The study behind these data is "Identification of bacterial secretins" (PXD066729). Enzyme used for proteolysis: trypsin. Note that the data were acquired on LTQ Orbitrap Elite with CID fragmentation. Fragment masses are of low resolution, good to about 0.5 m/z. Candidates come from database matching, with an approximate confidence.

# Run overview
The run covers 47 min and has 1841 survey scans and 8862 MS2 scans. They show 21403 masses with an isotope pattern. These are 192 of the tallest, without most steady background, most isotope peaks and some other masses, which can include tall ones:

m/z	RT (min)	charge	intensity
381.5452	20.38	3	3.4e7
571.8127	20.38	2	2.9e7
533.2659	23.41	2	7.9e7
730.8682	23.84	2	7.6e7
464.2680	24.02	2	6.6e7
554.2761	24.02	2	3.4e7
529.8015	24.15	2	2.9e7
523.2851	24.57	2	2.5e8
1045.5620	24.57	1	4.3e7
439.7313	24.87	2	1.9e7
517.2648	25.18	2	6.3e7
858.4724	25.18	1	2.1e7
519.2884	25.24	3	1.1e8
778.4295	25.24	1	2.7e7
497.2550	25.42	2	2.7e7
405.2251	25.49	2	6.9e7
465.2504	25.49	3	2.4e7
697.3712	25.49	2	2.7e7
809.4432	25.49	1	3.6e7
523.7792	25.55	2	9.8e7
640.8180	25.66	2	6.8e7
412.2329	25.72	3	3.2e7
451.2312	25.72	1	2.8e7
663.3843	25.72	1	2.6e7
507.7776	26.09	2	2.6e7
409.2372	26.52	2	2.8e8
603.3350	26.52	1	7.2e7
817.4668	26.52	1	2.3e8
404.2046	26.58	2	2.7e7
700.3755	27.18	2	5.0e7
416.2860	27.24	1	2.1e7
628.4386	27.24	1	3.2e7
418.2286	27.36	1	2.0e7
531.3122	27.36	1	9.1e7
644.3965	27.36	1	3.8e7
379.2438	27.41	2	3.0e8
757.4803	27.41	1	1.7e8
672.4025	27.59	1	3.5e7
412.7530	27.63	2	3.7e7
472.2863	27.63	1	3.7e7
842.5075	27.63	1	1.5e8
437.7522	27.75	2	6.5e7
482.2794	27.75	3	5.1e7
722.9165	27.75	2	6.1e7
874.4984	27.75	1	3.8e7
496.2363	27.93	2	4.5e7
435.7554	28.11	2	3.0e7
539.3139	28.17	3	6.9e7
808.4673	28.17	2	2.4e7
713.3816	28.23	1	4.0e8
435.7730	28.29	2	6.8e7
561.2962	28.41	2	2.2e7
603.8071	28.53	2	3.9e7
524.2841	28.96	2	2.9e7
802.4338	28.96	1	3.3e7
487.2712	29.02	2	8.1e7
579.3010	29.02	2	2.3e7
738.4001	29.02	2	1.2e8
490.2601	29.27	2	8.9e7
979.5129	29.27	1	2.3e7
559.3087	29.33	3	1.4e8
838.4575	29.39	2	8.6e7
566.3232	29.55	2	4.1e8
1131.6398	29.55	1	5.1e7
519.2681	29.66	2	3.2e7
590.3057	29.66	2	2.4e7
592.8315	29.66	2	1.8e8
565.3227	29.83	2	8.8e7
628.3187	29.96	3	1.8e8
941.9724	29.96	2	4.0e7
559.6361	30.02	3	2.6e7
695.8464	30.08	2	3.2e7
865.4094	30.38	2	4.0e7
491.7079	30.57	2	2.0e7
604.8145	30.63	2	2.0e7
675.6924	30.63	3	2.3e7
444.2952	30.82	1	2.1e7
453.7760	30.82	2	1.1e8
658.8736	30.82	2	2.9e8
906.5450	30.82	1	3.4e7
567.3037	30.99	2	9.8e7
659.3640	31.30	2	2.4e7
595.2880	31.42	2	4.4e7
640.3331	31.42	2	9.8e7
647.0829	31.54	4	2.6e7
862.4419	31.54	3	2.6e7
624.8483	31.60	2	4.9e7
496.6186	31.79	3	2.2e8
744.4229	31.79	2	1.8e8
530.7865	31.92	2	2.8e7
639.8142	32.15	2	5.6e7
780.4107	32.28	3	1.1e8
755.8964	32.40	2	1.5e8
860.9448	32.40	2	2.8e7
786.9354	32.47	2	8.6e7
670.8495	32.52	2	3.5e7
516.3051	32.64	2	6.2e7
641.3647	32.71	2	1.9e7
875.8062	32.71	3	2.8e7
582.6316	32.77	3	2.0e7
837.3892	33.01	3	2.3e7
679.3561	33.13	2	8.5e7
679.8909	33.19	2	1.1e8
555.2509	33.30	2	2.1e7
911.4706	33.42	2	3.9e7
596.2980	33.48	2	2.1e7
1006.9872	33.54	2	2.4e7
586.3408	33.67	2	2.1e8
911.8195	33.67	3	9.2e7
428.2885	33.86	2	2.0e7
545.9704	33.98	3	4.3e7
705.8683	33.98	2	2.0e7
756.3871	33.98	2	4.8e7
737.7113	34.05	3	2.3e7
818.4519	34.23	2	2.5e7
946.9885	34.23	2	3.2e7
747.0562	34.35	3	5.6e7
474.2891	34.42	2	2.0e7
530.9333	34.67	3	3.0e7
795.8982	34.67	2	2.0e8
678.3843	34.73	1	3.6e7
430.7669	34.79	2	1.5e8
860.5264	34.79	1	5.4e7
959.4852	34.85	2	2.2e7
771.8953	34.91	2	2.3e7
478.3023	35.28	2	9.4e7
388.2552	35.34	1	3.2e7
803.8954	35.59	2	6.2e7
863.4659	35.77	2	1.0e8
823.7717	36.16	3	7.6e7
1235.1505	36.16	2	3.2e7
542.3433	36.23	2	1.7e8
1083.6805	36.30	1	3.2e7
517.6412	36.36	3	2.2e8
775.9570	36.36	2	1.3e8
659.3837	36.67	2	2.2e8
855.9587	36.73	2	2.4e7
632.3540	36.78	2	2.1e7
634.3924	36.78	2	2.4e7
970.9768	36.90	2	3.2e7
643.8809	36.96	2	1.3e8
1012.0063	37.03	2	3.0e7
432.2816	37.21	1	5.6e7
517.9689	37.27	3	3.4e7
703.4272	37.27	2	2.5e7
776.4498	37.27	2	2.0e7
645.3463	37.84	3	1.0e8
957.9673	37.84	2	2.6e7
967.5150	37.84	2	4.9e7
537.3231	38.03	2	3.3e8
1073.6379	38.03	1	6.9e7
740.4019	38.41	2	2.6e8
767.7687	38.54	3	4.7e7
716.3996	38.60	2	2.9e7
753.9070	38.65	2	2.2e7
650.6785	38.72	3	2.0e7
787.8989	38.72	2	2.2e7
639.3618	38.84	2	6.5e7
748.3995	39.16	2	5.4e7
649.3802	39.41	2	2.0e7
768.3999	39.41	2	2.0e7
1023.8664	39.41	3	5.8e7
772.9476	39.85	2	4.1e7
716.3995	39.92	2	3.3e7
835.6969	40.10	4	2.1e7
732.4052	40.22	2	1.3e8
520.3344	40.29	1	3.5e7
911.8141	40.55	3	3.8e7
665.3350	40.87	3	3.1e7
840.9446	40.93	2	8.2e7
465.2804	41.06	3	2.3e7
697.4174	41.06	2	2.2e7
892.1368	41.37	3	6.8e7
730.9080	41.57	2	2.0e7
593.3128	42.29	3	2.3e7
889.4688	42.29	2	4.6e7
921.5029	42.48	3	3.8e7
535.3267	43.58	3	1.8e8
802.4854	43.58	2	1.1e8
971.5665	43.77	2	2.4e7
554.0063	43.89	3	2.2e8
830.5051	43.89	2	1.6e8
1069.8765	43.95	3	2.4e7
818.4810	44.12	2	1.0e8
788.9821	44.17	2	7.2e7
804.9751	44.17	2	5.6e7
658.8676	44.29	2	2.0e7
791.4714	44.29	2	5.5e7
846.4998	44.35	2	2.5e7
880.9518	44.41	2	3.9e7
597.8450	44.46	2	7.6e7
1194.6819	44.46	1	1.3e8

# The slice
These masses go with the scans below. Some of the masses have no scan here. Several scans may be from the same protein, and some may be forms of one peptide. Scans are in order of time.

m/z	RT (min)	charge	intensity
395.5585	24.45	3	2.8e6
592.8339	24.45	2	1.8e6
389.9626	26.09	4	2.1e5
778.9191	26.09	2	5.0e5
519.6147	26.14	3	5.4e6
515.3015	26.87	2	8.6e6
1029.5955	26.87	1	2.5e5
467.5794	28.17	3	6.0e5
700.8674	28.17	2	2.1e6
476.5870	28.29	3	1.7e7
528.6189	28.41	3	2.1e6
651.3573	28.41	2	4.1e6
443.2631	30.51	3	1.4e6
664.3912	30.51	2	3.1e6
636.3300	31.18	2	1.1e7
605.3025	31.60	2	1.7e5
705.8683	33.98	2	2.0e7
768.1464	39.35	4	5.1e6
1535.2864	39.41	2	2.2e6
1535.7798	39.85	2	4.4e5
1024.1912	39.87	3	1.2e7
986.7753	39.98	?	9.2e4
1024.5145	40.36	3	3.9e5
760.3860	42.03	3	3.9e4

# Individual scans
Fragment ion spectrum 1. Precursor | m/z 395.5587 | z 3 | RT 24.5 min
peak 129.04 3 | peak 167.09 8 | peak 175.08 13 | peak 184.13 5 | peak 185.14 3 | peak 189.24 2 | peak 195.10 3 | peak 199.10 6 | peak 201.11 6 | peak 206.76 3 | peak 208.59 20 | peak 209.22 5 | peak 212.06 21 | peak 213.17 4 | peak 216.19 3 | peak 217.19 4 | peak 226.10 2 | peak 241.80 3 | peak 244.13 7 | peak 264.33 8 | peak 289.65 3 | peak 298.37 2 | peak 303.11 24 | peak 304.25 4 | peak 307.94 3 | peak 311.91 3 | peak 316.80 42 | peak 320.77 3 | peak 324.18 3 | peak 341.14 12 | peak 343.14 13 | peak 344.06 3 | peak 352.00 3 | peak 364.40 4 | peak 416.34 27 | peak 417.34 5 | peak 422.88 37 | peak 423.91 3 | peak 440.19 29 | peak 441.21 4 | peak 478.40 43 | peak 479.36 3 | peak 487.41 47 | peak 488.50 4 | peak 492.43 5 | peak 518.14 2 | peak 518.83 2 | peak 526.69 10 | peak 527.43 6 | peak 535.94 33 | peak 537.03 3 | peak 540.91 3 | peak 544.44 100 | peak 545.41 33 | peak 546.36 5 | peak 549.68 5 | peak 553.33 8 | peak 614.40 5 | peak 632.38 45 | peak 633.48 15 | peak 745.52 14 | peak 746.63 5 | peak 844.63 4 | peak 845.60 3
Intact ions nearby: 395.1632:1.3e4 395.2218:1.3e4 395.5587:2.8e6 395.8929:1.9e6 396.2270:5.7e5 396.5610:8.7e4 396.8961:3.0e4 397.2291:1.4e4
Best match: PNEVISEIKR
Certainty: confident, 99%
Peak annotations: 175.08 = y1, 184.13 = a2, 195.10 = b2-NH3, 208.59 = y3²⁺, 212.06 = b2, 303.11 = y2, 316.80 = y5²⁺, 320.77 = b6²⁺, 341.14 = b3, 416.34 = y3, 417.34 = y3 M+1, 422.88 = y7²⁺, 440.19 = b4, 441.21 = b4 M+1, 478.40 = y8-H2O²⁺, 487.41 = y8²⁺, 544.44 = y9²⁺, 553.33 = b5, 614.40 = y5-H2O, 632.38 = y5, 633.48 = y5 M+1, 745.52 = y6, 746.63 = y6 M+1, 844.63 = y7

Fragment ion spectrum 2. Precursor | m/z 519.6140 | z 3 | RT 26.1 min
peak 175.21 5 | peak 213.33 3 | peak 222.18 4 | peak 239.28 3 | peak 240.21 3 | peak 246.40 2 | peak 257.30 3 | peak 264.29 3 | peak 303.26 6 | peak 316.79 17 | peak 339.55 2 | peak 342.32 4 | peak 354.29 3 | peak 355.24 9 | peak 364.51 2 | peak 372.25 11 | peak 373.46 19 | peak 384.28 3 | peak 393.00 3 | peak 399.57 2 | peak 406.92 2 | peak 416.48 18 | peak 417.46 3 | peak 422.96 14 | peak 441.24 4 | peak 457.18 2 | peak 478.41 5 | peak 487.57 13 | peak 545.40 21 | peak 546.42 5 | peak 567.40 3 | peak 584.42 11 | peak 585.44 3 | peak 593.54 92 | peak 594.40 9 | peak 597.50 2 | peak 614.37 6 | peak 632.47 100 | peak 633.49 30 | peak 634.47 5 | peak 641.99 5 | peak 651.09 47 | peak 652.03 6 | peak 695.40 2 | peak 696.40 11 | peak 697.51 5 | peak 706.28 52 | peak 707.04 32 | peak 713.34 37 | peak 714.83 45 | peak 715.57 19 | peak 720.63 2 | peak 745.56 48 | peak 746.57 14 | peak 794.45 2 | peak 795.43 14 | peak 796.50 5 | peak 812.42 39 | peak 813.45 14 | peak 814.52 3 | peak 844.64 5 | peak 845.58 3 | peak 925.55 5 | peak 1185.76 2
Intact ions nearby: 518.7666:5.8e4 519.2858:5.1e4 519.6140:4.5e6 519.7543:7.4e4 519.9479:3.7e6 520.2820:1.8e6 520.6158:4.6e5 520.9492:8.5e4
Against scan 1, this peptide measures about 372.17 Da heavier. Recurring here: that scan's y2, y3, y5, y5²⁺, y6, y7, y7²⁺ and y8²⁺. Shifted by that mass: scan 1's b3 to 713.34 (b6 here), b4 to 812.42 (b7 here), b5 to 925.55 (b8 here).
Best match: KQDPN(+0.98)EVISEIKR
Certainty: confident, 98%
Peak annotations: 175.21 = y1, 239.28 = b2-H2O, 257.30 = b2, 303.26 = y2, 316.79 = y5²⁺, 354.29 = b3-H2O, 355.24 = b3-NH3, 372.25 = b3, 373.46 = y6²⁺, 406.92 = b7²⁺, 416.48 = y3, 417.46 = y3 M+1, 422.96 = y7²⁺, 487.57 = y8²⁺, 545.40 = y4, 546.42 = y4 M+1, 567.40 = b5-NH3, 584.42 = b5 or y10-H2O²⁺, 593.54 = y10²⁺, 614.37 = y5-H2O, 632.47 = y5, 633.49 = y5 M+1, 651.09 = y11²⁺, 695.40 = b6-H2O, 696.40 = b6-NH3, 697.51 = b6-NH3 M+1, 713.34 = b6, 714.83 = y12²⁺, 745.56 = y6, 746.57 = y6 M+1, 794.45 = b7-H2O, 795.43 = b7-NH3, 796.50 = b7-NH3 M+1, 812.42 = b7, 813.45 = b7 M+1, 844.64 = y7, 925.55 = b8, 1185.76 = y10

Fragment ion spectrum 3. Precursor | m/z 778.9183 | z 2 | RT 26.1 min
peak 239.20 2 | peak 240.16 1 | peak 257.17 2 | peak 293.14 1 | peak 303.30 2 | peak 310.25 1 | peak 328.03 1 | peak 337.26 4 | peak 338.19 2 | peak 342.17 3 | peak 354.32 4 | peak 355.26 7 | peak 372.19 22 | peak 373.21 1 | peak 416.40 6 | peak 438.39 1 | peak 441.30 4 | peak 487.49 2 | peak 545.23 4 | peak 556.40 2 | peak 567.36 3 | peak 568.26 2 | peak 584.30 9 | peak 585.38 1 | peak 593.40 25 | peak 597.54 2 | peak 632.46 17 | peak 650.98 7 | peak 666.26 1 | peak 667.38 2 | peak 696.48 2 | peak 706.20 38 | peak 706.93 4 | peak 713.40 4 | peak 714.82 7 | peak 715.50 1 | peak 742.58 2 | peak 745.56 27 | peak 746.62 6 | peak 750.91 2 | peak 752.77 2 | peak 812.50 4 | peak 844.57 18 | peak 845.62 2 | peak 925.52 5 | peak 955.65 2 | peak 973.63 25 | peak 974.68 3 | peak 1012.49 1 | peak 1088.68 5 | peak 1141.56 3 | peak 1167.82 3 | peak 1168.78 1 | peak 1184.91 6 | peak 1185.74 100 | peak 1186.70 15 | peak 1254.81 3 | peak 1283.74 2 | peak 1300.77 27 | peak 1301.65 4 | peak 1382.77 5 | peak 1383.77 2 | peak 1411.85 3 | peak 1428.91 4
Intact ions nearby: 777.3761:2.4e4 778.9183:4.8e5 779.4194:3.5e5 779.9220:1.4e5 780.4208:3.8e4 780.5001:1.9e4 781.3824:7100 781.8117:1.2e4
Same neutral mass as scan 2, at another charge and at about the same time. Shared peaks include scan 2's y3, y5, y6, y7, y8²⁺, y10, y10²⁺ and y11²⁺.
Best match: KQDPN(+0.98)EVISEIKR
Certainty: confident, 99%
Peak annotations: 239.20 = b2-H2O, 303.30 = y2, 354.32 = b3-H2O, 355.26 = b3-NH3, 372.19 = b3, 373.21 = b3 M+1, 416.40 = y3, 441.30 = a4, 487.49 = y8²⁺, 556.40 = a5, 567.36 = b5-NH3, 584.30 = b5, 585.38 = b5 M+1, 593.40 = y10²⁺, 632.46 = y5, 650.98 = y11²⁺, 706.20 = y12-H2O²⁺, 713.40 = b6, 745.56 = y6, 746.62 = y6 M+1, 812.50 = b7, 844.57 = y7, 845.62 = y7 M+1, 925.52 = b8, 955.65 = y8-H2O, 973.63 = y8, 974.68 = y8 M+1, 1088.68 = y9, 1141.56 = b10, 1167.82 = y10-H2O, 1185.74 = y10, 1186.70 = y10 M+1, 1254.81 = b11, 1283.74 = y11-NH3, 1300.77 = y11, 1301.65 = y11 M+1, 1382.77 = b12, 1383.77 = b12 M+1, 1411.85 = y12-NH3, 1428.91 = y12

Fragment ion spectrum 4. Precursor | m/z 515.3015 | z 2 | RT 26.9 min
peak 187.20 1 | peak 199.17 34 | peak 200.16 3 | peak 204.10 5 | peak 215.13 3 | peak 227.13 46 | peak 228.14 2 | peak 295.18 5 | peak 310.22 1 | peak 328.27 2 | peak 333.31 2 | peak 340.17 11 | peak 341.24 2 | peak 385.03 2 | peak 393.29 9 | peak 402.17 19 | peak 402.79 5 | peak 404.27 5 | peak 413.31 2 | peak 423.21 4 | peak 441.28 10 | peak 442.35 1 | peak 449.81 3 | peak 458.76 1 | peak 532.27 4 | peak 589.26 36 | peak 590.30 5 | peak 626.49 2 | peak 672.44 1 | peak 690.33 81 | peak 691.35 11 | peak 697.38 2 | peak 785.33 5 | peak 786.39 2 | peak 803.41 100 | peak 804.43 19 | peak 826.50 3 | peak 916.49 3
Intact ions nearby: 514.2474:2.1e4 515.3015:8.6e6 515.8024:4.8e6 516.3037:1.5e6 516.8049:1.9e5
Best match: LLITGQAEGK
Certainty: confident, 99%
Peak annotations: 199.17 = a2, 204.10 = y2, 227.13 = b2, 295.18 = y6²⁺, 333.31 = y3, 340.17 = b3, 393.29 = y8-H2O²⁺, 402.17 = y8²⁺, 404.27 = y4, 423.21 = b4-H2O, 441.28 = b4, 442.35 = b4 M+1, 449.81 = y9-H2O²⁺, 532.27 = y5, 589.26 = y6, 590.30 = y6 M+1, 690.33 = y7, 691.35 = y7 M+1, 697.38 = b7, 785.33 = y8-H2O, 803.41 = y8, 804.43 = y8 M+1, 826.50 = b8, 916.49 = y9

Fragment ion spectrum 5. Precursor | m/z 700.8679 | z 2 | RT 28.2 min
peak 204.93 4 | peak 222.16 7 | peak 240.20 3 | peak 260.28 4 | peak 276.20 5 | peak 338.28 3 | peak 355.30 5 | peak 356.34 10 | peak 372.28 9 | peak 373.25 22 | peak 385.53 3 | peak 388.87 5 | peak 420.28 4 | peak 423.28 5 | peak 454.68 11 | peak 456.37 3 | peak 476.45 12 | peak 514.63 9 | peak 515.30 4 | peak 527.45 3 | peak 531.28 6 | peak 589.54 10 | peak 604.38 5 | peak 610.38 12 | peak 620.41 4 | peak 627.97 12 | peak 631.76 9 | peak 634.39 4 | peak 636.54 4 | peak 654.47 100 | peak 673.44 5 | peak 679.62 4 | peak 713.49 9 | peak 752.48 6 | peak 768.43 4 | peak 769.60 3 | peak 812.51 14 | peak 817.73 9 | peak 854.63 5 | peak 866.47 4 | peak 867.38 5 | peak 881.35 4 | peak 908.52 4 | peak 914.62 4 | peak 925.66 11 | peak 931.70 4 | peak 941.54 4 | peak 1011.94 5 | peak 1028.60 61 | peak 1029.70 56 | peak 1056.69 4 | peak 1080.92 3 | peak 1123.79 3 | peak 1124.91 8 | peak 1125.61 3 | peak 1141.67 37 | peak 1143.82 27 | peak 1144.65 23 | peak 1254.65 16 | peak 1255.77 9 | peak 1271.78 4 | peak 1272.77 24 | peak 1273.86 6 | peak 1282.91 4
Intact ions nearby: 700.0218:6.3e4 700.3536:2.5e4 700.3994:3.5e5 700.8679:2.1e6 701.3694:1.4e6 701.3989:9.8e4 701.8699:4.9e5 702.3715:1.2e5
Relative to scan 2, the neutral mass is about 156.10 Da lighter. Recurring here: scan 2's b6, b7 and b8. Shifted by that mass: scan 2's y3 to 260.28 (y2 here), y5 to 476.45 (y4 here), y6 to 589.54 (y5 here).
Best match: KQ(+0.98)DPNEVISEIK
Certainty: probable, 95%
Peak annotations: 240.20 = b2-H2O, 260.28 = y2, 355.30 = b3-H2O, 356.34 = b3-NH3, 372.28 = y3-NH3, 373.25 = b3, 476.45 = y4, 589.54 = y5, 627.97 = b11²⁺ or y11-H2O²⁺, 713.49 = b6, 812.51 = b7, 817.73 = y7, 908.52 = b8-NH3, 914.62 = y8-NH3, 925.66 = b8, 931.70 = y8, 1028.60 = y9, 1123.79 = b10-H2O, 1141.67 = b10, 1143.82 = y10, 1144.65 = y10 M+1, 1254.65 = b11, 1272.77 = y11, 1273.86 = y11 M+1

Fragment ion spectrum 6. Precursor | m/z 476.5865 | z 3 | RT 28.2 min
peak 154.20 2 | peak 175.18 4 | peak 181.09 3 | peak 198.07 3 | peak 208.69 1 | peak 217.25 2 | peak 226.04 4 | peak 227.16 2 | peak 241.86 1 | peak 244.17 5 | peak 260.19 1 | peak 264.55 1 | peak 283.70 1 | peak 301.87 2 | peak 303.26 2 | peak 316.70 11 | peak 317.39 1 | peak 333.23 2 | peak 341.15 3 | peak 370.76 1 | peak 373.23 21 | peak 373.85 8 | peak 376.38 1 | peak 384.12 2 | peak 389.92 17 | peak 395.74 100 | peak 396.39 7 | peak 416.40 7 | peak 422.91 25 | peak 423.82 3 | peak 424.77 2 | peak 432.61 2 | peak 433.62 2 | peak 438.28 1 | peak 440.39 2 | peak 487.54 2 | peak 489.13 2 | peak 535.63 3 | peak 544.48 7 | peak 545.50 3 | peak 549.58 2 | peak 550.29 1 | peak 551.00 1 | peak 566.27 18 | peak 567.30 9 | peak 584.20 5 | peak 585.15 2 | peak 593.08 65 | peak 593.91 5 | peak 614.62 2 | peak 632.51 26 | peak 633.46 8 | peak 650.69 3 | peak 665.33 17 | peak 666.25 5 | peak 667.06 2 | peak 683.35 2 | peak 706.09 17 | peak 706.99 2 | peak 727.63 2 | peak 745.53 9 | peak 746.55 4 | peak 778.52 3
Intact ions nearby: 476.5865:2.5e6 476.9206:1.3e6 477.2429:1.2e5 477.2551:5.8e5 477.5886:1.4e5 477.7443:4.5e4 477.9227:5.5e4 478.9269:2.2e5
Relative to scan 1, the neutral mass is about 243.08 Da heavier. The peaks in common include scan 1's y1, y3, y5, y5²⁺, y6, y7²⁺ and y9²⁺. Moved by the same mass: that scan's b3 to 584.20 (b5 here).
Best match: QDPNEVISEIKR
Certainty: confident, 99%
Peak annotations: 175.18 = y1, 244.17 = b2, 316.70 = y5²⁺, 333.23 = b6-H2O²⁺, 341.15 = b3, 373.23 = y6²⁺, 389.92 = b7-H2O²⁺ or y10-H2O³⁺, 395.74 = y10³⁺, 416.40 = y3, 422.91 = y7²⁺, 544.48 = y9²⁺, 566.27 = b5-H2O, 584.20 = b5, 585.15 = b5 M+1, 593.08 = y10²⁺, 632.51 = y5, 633.46 = y5 M+1, 665.33 = b6-H2O, 666.25 = b6-H2O M+1, 745.53 = y6, 746.55 = y6 M+1, 778.52 = b7-H2O

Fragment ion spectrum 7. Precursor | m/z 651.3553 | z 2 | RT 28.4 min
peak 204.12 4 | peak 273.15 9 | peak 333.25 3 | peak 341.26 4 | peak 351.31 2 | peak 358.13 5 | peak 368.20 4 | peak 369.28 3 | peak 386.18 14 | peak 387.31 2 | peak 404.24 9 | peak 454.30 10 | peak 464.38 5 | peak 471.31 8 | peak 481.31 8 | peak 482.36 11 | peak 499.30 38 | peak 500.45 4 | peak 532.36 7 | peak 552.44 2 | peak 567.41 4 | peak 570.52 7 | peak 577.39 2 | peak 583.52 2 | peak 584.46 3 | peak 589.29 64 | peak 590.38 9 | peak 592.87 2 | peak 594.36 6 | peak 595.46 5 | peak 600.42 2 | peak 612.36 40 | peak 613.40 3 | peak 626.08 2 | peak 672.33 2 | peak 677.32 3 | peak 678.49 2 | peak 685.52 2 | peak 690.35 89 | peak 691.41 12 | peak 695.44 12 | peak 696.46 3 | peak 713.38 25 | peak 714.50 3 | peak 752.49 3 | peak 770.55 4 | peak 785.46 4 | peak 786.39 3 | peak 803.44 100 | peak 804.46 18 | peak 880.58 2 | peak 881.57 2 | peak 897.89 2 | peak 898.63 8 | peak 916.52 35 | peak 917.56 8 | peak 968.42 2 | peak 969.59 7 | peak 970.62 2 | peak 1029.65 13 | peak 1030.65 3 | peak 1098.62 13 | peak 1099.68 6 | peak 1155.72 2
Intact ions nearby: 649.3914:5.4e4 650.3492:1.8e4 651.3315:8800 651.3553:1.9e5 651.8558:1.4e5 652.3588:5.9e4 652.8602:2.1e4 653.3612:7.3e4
Compared with scan 4, this peptide measures about 272.11 Da heavier. Shared peaks include scan 4's y2, y3, y4, y5, y6, y7, y8 and y9. Shifted by that mass: that scan's b2 to 499.30 (b5 here), b3 to 612.36 (b6 here), b4 to 713.38 (b7 here), b7 to 969.59 (b10 here), b8 to 1098.62 (b11 here).
Best match: SGQLLITGQAEGK
Certainty: confident, 99%
Peak annotations: 204.12 = y2, 273.15 = b3, 333.25 = y3, 358.13 = a4, 368.20 = b4-H2O, 386.18 = b4, 404.24 = y4, 471.31 = a5, 481.31 = b5-H2O, 482.36 = b5-NH3, 499.30 = b5, 500.45 = b5 M+1, 532.36 = y5, 584.46 = a6, 589.29 = y6, 590.38 = y6 M+1, 594.36 = b6-H2O, 612.36 = b6, 613.40 = b6 M+1, 672.33 = y7-H2O, 690.35 = y7, 691.41 = y7 M+1, 695.44 = b7-H2O, 713.38 = b7, 714.50 = b7 M+1, 752.49 = b8-H2O, 770.55 = b8, 785.46 = y8-H2O, 803.44 = y8, 804.46 = y8 M+1, 880.58 = b9-H2O, 881.57 = b9-NH3, 916.52 = y9, 917.56 = y9 M+1, 969.59 = b10, 970.62 = b10 M+1, 1029.65 = y10, 1030.65 = y10 M+1, 1098.62 = b11, 1099.68 = b11 M+1, 1155.72 = b12

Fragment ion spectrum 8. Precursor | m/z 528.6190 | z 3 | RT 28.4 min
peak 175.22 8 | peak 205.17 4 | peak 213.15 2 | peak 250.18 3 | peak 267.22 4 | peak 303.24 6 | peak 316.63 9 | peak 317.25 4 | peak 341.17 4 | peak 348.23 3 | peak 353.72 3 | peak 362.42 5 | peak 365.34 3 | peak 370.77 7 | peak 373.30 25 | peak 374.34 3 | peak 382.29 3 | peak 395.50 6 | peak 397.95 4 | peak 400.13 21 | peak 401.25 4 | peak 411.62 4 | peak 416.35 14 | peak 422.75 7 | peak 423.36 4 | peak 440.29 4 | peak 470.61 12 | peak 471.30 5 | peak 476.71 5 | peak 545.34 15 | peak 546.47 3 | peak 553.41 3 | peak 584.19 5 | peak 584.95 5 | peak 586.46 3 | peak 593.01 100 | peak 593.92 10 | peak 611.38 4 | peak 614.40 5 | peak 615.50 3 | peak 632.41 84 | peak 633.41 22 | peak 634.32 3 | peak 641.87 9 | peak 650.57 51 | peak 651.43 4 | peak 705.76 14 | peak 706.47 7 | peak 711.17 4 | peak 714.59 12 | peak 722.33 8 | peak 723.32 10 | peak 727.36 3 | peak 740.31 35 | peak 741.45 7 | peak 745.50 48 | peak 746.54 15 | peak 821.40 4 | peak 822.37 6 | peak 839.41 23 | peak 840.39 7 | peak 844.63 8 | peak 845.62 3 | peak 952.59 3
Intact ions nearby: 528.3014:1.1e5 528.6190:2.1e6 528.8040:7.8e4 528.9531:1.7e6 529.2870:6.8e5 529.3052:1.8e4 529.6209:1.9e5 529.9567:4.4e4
Against scan 3, this peptide measures about 27.01 Da heavier. Recurring here: that scan's y2, y3, y5, y6, y7, y10²⁺ and y11²⁺. Moved by the same mass: scan 3's b5 to 611.38, b6 to 740.31, b7 to 839.41, b8 to 952.59.
Best match: (+27.99)-KQDPNEVISEIKR
Certainty: probable, 90%
Peak annotations: 175.22 = y1, 267.22 = b2-H2O, 303.24 = y2, 316.63 = y5²⁺, 370.77 = b6²⁺, 373.30 = y6²⁺, 382.29 = b3-H2O, 400.13 = b3, 401.25 = b3 M+1, 416.35 = y3, 470.61 = b12³⁺ or y12-H2O³⁺, 545.34 = y4, 546.47 = y4 M+1, 593.01 = y10²⁺, 611.38 = b5, 614.40 = y5-H2O, 632.41 = y5, 633.41 = y5 M+1, 650.57 = y11²⁺, 714.59 = y12²⁺, 722.33 = b6-H2O, 723.32 = b6-NH3, 740.31 = b6, 741.45 = b6 M+1, 745.50 = y6, 746.54 = y6 M+1, 821.40 = b7-H2O, 839.41 = b7, 840.39 = b7 M+1, 844.63 = y7, 845.62 = y7 M+1, 952.59 = b8

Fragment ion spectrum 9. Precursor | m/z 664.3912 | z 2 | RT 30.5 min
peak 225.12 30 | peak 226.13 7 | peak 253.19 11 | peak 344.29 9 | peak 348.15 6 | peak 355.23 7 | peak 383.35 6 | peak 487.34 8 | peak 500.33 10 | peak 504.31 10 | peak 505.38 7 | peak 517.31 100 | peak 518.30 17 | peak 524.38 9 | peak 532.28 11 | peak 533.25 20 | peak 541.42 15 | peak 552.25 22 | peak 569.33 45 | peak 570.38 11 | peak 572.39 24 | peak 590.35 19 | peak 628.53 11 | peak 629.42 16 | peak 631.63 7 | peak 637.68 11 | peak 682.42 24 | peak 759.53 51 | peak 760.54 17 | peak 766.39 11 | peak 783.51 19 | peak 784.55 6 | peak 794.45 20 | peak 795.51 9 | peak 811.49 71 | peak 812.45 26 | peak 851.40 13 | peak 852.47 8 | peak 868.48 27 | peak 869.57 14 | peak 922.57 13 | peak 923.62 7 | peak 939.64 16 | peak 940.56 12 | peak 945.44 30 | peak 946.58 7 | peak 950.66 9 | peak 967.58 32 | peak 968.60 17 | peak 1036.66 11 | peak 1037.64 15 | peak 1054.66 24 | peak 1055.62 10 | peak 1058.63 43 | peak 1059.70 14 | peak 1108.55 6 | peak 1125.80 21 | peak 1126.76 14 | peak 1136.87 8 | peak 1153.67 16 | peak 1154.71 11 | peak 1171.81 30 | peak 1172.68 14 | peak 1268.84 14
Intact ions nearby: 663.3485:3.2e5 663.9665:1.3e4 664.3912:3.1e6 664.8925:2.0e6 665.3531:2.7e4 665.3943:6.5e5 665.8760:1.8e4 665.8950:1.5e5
Best match: RLLGEIEGVSVR
Certainty: confident, 99%
Peak annotations: 253.19 = b2-NH3, 344.29 = y3-NH3, 355.23 = a3, 383.35 = b3, 500.33 = y5-NH3, 517.31 = y5, 518.30 = y5 M+1, 541.42 = a5, 552.25 = b5-NH3, 569.33 = b5, 570.38 = b5 M+1, 682.42 = b6, 759.53 = y7, 760.54 = y7 M+1, 783.51 = a7, 794.45 = b7-NH3, 795.51 = b7-NH3 M+1, 811.49 = b7, 812.45 = b7 M+1, 851.40 = b8-NH3, 852.47 = b8-NH3 M+1, 868.48 = b8, 869.57 = b8 M+1, 945.44 = y9, 946.58 = y9 M+1, 967.58 = b9, 968.60 = b9 M+1, 1036.66 = b10-H2O, 1037.64 = b10-NH3, 1054.66 = b10, 1055.62 = b10 M+1, 1058.63 = y10, 1059.70 = y10 M+1, 1153.67 = b11, 1171.81 = y11, 1172.68 = y11 M+1

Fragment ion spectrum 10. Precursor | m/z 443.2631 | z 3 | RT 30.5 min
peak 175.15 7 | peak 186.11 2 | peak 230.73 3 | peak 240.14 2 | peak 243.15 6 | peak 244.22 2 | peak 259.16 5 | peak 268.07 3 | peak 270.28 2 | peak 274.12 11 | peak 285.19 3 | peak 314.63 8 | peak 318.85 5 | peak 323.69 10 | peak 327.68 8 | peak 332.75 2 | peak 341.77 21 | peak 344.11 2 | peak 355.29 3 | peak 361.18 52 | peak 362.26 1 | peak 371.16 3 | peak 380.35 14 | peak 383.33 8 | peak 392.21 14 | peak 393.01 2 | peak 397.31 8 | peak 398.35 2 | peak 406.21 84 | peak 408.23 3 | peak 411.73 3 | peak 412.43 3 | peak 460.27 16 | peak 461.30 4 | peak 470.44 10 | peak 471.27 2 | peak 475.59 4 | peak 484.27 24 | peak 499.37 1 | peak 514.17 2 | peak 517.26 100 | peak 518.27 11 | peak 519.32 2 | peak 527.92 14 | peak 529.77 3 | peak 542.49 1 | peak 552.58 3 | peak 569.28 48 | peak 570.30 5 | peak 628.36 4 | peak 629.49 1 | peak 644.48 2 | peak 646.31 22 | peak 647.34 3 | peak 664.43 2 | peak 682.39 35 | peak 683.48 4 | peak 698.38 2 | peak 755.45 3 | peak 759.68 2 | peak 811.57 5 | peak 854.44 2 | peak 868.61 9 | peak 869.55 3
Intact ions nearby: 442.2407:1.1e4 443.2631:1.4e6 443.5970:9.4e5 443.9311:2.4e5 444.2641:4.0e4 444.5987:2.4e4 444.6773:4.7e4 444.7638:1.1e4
The same neutral mass as scan 9, at another charge and at about the same time. Recurring here: that scan's b3, b5, b6, b7 and y5.
Best match: RLLGEIEGVSVR
Certainty: confident, 99%
Peak annotations: 175.15 = y1, 259.16 = y5²⁺, 274.12 = y2, 285.19 = b5²⁺, 323.69 = y6²⁺, 341.77 = b6²⁺, 355.29 = a3, 361.18 = y3, 362.26 = y3 M+1, 380.35 = y7²⁺, 383.33 = b3, 397.31 = b7-H2O²⁺, 406.21 = b7²⁺, 460.27 = y4, 461.30 = y4 M+1, 484.27 = b9²⁺, 517.26 = y5, 518.27 = y5 M+1, 527.92 = b10²⁺, 529.77 = y10²⁺, 569.28 = b5, 570.30 = b5 M+1, 646.31 = y6, 647.34 = y6 M+1, 682.39 = b6, 683.48 = b6 M+1, 811.57 = b7

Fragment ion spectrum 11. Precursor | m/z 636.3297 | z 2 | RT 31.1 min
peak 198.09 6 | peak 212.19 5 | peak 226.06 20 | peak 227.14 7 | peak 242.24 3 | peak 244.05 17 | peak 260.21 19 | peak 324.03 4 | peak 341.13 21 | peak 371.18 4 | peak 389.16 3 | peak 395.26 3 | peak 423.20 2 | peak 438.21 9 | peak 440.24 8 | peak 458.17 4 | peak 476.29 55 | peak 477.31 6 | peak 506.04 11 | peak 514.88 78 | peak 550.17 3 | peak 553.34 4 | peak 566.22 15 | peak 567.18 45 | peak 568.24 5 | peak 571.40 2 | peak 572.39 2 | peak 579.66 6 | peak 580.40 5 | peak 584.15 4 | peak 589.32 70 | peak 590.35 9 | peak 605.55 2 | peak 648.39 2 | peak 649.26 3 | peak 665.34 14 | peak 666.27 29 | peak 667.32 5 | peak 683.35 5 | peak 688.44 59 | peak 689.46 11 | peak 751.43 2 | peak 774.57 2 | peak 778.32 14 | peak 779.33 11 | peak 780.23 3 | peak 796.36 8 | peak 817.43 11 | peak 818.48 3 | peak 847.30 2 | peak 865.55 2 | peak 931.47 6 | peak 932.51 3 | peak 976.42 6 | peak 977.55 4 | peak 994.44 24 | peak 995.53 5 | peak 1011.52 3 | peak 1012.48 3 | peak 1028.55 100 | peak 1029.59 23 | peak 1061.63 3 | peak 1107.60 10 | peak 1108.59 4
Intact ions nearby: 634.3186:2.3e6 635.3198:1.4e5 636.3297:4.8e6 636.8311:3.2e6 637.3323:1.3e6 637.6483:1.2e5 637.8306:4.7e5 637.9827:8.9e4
Against scan 6, the neutral mass is about 156.09 Da lighter. Recurring here: that scan's b2, b3 and b5. Moved by the same mass, divided by the ion's charge: that scan's y3 to 260.21 (y2 here), y5 to 476.29 (y4 here), y6 to 589.32 (y5 here), y10²⁺ to 514.88 (y9²⁺ here).
Best match: QDPNEVISEIK
Certainty: confident, 99%
Peak annotations: 226.06 = b2-H2O, 242.24 = y2-H2O, 244.05 = b2, 260.21 = y2, 324.03 = b3-NH3, 341.13 = b3, 371.18 = y3-H2O, 389.16 = y3, 438.21 = b4-NH3, 458.17 = y4-H2O, 476.29 = y4, 477.31 = y4 M+1, 514.88 = y9²⁺, 566.22 = b5-H2O, 567.18 = b5-NH3, 568.24 = b5-NH3 M+1, 571.40 = y5-H2O, 584.15 = b5, 589.32 = y5, 590.35 = y5 M+1, 665.34 = b6-H2O, 666.27 = b6-NH3, 667.32 = b6-NH3 M+1, 683.35 = b6, 688.44 = y6, 689.46 = y6 M+1, 778.32 = b7-H2O, 796.36 = b7, 817.43 = y7, 818.48 = y7 M+1, 931.47 = y8, 932.51 = y8 M+1, 994.44 = b9-H2O, 1011.52 = y9-NH3, 1012.48 = b9, 1028.55 = y9, 1029.59 = y9 M+1, 1107.60 = b10-H2O

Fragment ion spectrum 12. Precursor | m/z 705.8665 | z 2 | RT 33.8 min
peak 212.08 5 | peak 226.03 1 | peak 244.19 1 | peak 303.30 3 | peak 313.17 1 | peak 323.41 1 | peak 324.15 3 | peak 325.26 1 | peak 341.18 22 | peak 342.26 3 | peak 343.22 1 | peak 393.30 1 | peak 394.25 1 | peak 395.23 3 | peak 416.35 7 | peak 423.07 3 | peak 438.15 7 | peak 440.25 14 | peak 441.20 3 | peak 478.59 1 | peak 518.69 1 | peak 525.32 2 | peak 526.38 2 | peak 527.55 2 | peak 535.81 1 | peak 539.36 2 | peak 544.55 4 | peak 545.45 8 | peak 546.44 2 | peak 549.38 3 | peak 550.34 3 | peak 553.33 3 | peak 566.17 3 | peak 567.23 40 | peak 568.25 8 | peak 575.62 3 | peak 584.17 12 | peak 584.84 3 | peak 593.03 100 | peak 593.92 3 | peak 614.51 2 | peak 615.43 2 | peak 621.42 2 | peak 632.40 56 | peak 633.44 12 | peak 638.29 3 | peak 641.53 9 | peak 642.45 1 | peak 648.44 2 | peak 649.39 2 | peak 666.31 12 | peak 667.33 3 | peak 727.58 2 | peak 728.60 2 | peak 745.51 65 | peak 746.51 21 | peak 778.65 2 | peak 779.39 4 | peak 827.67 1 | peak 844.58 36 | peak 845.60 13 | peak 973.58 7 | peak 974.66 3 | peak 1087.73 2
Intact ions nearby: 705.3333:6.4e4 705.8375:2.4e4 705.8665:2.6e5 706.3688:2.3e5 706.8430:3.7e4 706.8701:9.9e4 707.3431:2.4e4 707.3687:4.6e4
Relative to scan 6, this peptide measures about 17.02 Da lighter. Recurring here: that scan's y3, y5, y6, y9²⁺ and y10²⁺. Shifted by that mass: scan 6's b3 to 324.15, b5 to 567.23.
Best match: (-17.03)-QDPNEVISEIKR
Certainty: confident, 99%
Peak annotations: 303.30 = y2, 324.15 = b3, 416.35 = y3, 438.15 = b4, 544.55 = y9²⁺, 545.45 = y4, 546.44 = y4 M+1, 550.34 = b5-NH3, 567.23 = b5, 568.25 = b5 M+1, 593.03 = y10²⁺, 632.40 = y5, 633.44 = y5 M+1, 638.29 = a6, 641.53 = y11-H2O²⁺, 666.31 = b6, 667.33 = b6 M+1, 727.58 = y6-H2O, 745.51 = y6, 746.51 = y6 M+1, 779.39 = b7, 844.58 = y7, 845.60 = y7 M+1, 973.58 = y8, 974.66 = y8 M+1

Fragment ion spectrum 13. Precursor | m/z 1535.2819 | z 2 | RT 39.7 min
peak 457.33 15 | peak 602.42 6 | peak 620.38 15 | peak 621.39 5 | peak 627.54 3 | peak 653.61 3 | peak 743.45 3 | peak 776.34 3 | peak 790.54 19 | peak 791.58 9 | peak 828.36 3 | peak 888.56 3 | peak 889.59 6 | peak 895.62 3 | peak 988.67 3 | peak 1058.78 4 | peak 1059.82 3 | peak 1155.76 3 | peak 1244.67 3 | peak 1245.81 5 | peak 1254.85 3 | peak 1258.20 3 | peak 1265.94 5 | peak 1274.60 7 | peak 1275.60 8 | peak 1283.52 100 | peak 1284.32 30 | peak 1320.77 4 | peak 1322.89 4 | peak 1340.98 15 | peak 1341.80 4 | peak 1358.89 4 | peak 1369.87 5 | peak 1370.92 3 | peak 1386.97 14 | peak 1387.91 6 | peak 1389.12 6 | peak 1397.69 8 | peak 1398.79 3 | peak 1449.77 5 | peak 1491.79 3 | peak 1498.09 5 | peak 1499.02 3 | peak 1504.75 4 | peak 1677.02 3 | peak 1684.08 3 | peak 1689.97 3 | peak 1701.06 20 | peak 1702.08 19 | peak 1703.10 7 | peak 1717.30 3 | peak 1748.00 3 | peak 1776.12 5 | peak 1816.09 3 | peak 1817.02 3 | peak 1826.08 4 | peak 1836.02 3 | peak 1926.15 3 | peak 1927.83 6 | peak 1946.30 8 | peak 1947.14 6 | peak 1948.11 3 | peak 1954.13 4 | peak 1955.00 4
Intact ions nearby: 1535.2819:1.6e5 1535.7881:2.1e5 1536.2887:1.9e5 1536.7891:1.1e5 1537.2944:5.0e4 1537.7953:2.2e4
Best match: IYLDGQAYTTQDADRIEQVVGLYPNVK
Certainty: confident, 99%
Peak annotations: 457.33 = y4, 602.42 = y5-H2O, 620.38 = y5, 621.39 = y5 M+1, 743.45 = b7-H2O, 790.54 = y7, 791.58 = y7 M+1, 889.59 = y8, 988.67 = y9, 1245.81 = y11, 1283.52 = y23²⁺, 1340.98 = y24²⁺, 1358.89 = y12, 1397.69 = y25²⁺, 1701.06 = y15, 1702.08 = y15 M+1, 1816.09 = y16, 1817.02 = y16 M+1, 1926.15 = y17-H2O, 1954.13 = b17, 1955.00 = b17 M+1

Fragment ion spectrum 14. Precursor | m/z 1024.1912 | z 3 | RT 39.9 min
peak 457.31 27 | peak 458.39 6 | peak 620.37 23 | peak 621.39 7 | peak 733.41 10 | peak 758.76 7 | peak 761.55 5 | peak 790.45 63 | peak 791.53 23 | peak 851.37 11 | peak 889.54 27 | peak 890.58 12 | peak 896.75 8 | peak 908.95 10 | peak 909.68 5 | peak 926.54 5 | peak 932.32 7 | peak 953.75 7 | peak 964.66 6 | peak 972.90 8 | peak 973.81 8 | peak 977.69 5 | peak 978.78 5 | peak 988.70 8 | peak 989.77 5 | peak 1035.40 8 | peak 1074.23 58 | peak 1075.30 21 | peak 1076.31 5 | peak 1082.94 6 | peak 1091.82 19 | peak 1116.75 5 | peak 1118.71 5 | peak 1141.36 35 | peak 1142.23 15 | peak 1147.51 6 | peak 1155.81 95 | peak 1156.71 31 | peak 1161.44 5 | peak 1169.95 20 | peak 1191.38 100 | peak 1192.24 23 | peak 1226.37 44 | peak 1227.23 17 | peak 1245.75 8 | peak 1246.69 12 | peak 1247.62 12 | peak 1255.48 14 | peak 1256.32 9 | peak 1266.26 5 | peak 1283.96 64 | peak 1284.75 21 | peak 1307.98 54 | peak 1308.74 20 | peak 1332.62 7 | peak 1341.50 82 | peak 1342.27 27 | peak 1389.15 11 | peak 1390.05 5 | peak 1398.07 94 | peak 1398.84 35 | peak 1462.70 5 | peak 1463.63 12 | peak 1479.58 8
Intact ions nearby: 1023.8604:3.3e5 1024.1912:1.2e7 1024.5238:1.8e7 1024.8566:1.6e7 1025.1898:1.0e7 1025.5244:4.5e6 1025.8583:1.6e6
Compared with scan 13, the neutral mass is about 1.00 Da heavier. Recurring here: that scan's y4, y5, y7, y8, y9, y23²⁺ and y25²⁺.
Best match: IYLDGQAYTTQDADRIEQ(+0.98)VVGLYPNVK
Certainty: likely, 75%
Lower-ranked matches: IYLDGQAYTTQ(+0.98)DADRIEQVVGLYPNVK (unlikely, 15%)
Peak annotations for the first candidate: 457.31 = y4, 458.39 = y4 M+1, 620.37 = y5, 621.39 = y5 M+1, 733.41 = y6, 758.76 = y13²⁺, 761.55 = b7, 790.45 = y7, 791.53 = y7 M+1, 851.37 = y15²⁺, 889.54 = y8, 890.58 = y8 M+1, 908.95 = y16²⁺, 932.32 = y25³⁺, 972.90 = y17²⁺, 977.69 = b17²⁺, 988.70 = y9, 989.77 = y9 M+1, 1074.23 = y19²⁺, 1091.82 = b19²⁺, 1141.36 = b20²⁺, 1155.81 = y20²⁺, 1169.95 = b21²⁺, 1191.38 = y21²⁺, 1226.37 = b22²⁺, 1246.69 = y11, 1247.62 = y11 M+1, 1255.48 = y22²⁺, 1283.96 = y23²⁺, 1307.98 = b23²⁺, 1341.50 = y24²⁺, 1398.07 = y25²⁺, 1462.70 = b26²⁺, 1479.58 = y26²⁺

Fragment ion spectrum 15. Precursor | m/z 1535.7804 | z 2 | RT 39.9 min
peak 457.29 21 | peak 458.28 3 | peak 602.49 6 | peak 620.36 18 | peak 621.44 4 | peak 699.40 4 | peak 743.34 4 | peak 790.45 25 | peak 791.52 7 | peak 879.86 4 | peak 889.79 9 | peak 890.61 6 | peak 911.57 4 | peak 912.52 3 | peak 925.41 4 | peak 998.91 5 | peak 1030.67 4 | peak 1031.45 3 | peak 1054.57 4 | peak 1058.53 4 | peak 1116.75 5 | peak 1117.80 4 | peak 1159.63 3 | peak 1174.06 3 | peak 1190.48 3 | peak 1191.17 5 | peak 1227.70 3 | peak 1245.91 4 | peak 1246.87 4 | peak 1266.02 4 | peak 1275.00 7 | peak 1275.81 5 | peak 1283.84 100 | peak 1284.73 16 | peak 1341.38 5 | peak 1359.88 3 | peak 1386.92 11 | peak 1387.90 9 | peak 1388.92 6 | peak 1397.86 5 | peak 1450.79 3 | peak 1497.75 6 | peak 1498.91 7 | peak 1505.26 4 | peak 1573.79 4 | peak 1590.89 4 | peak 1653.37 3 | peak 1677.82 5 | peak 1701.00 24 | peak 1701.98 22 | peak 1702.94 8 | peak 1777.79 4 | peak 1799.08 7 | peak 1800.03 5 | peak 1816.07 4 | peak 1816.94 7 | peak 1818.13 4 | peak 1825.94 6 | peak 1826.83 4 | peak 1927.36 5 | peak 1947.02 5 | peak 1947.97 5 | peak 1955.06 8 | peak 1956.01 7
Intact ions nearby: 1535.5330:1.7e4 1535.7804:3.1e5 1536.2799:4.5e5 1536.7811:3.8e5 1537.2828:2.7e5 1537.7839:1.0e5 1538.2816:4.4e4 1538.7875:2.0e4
Best match: IYLDGQ(+0.98)AYTTQDADRIEQVVGLYPNVK
Certainty: possible, 40%
Lower-ranked matches: IYLDGQAYTTQ(+0.98)DADRIEQVVGLYPNVK (unlikely, 25%); IYLDGQAYTTQDADRIEQ(+0.98)VVGLYPNVK (unlikely, 10%)
Peak annotations for the first candidate: 457.29 = y4, 458.28 = y4 M+1, 602.49 = y5-H2O, 620.36 = y5, 621.44 = y5 M+1, 790.45 = y7, 791.52 = y7 M+1, 889.79 = y8, 890.61 = y8 M+1, 925.41 = b8, 1116.75 = y10, 1117.80 = y10 M+1, 1283.84 = y23²⁺, 1341.38 = y24²⁺, 1397.86 = y25²⁺, 1701.00 = y15, 1701.98 = y15 M+1, 1799.08 = y16-NH3, 1800.03 = y16-NH3 M+1, 1816.07 = y16, 1825.94 = b16, 1826.83 = b16 M+1, 1955.06 = b17, 1956.01 = b17 M+1

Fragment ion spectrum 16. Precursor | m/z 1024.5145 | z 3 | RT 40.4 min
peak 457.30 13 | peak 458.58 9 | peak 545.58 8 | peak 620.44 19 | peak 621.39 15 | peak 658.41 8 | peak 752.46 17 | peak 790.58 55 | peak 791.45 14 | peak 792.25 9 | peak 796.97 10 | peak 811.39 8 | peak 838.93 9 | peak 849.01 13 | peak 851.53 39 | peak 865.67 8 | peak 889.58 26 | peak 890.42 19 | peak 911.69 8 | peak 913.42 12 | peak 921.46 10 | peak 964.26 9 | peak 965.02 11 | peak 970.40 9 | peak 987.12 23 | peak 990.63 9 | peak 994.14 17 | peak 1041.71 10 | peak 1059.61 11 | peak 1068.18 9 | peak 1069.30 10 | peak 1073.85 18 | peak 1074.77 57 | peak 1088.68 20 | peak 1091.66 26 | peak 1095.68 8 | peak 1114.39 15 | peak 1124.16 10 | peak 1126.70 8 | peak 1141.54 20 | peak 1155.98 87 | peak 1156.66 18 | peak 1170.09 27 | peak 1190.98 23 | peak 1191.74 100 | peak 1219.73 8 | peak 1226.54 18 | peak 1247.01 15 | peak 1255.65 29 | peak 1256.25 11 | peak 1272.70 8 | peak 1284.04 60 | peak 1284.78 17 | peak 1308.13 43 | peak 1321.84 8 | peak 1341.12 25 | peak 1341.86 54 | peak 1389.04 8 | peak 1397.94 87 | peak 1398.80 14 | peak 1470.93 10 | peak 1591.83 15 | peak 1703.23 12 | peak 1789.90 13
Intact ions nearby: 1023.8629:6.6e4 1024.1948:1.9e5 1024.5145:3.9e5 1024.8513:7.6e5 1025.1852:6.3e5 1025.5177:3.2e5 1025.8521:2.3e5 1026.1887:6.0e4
Compared with scan 13, this peptide measures about 1.97 Da heavier. Recurring here: scan 13's y4, y5, y7, y8 and y25²⁺.
Best match: IYLDGQAYTTQ(+0.98)DADRIEQ(+0.98)VVGLYPNVK
Certainty: likely, 75%
Lower-ranked matches: IYLDGQ(+0.98)AYTTQDADRIEQ(+0.98)VVGLYPNVK (unlikely, 10%)
Peak annotations for the first candidate: 457.30 = y4, 620.44 = y5, 790.58 = y7, 791.45 = y7 M+1, 851.53 = y15²⁺, 889.58 = y8, 890.42 = y8 M+1, 913.42 = b16²⁺, 987.12 = y26³⁺, 1074.77 = y19²⁺, 1126.70 = b10, 1141.54 = b20²⁺, 1155.98 = y20²⁺, 1170.09 = b21²⁺, 1191.74 = y21²⁺, 1226.54 = b22²⁺, 1255.65 = b11 or y22²⁺, 1284.04 = y23²⁺, 1308.13 = b23²⁺, 1341.86 = y24²⁺, 1389.04 = y25-H2O²⁺, 1397.94 = y25²⁺, 1470.93 = y26-H2O²⁺

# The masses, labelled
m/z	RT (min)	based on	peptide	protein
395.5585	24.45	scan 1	PNEVISEIKR	Protein transporter, outer bacterial membrane secretin (Secretin) family (Q1D7R4)
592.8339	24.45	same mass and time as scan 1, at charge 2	PNEVISEIKR	Protein transporter, outer bacterial membrane secretin (Secretin) family (Q1D7R4)
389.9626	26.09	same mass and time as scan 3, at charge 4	KQDPN(+0.98)EVISEIKR	Protein transporter, outer bacterial membrane secretin (Secretin) family (Q1D7R4)
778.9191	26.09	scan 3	KQDPN(+0.98)EVISEIKR	Protein transporter, outer bacterial membrane secretin (Secretin) family (Q1D7R4)
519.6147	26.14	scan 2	KQDPN(+0.98)EVISEIKR	Protein transporter, outer bacterial membrane secretin (Secretin) family (Q1D7R4)
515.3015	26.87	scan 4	LLITGQAEGK	Protein transporter, outer bacterial membrane secretin (Secretin) family (Q1D7R4)
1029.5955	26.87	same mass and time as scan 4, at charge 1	LLITGQAEGK	Protein transporter, outer bacterial membrane secretin (Secretin) family (Q1D7R4)
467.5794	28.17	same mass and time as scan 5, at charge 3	KQ(+0.98)DPNEVISEIK	Protein transporter, outer bacterial membrane secretin (Secretin) family (Q1D7R4)
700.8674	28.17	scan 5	KQ(+0.98)DPNEVISEIK	Protein transporter, outer bacterial membrane secretin (Secretin) family (Q1D7R4)
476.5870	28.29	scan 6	QDPNEVISEIKR	Protein transporter, outer bacterial membrane secretin (Secretin) family (Q1D7R4)
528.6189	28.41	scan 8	(+27.99)-KQDPNEVISEIKR	Protein transporter, outer bacterial membrane secretin (Secretin) family (Q1D7R4)
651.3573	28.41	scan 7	SGQLLITGQAEGK	Protein transporter, outer bacterial membrane secretin (Secretin) family (Q1D7R4)
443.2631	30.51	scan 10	RLLGEIEGVSVR	Protein transporter, outer bacterial membrane secretin (Secretin) family (Q1D7R4)
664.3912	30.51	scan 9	RLLGEIEGVSVR	Protein transporter, outer bacterial membrane secretin (Secretin) family (Q1D7R4)
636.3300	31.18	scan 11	QDPNEVISEIK	Protein transporter, outer bacterial membrane secretin (Secretin) family (Q1D7R4)
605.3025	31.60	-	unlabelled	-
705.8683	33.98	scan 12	(-17.03)-QDPNEVISEIKR	Protein transporter, outer bacterial membrane secretin (Secretin) family (Q1D7R4)
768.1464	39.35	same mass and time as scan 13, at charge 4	IYLDGQAYTTQDADRIEQVVGLYPNVK	Protein transporter, outer bacterial membrane secretin (Secretin) family (Q1D7R4)
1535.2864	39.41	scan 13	IYLDGQAYTTQDADRIEQVVGLYPNVK	Protein transporter, outer bacterial membrane secretin (Secretin) family (Q1D7R4)
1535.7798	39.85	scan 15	IYLDGQ(+0.98)AYTTQDADRIEQVVGLYPNVK (only a guess)	Protein transporter, outer bacterial membrane secretin (Secretin) family (Q1D7R4), if the peptide is right
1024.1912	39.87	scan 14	IYLDGQAYTTQDADRIEQ(+0.98)VVGLYPNVK (site uncertain)	Protein transporter, outer bacterial membrane secretin (Secretin) family (Q1D7R4)
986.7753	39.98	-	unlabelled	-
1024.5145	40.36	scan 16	IYLDGQAYTTQ(+0.98)DADRIEQ(+0.98)VVGLYPNVK (site uncertain)	Protein transporter, outer bacterial membrane secretin (Secretin) family (Q1D7R4)
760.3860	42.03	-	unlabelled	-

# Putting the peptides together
- Scans 1, 2, 3, 4, 5, 6, 7, 8, 9, 10, 11, 12, 13, 14 and 16: 9 peptides of Protein transporter, outer bacterial membrane secretin (Secretin) family (MXAN_3106, Q1D7R4, Myxococcus xanthus). These scans cover residues 64-76, 97-120 and 126-152 of its 482 residues. Scan 15 may belong here too.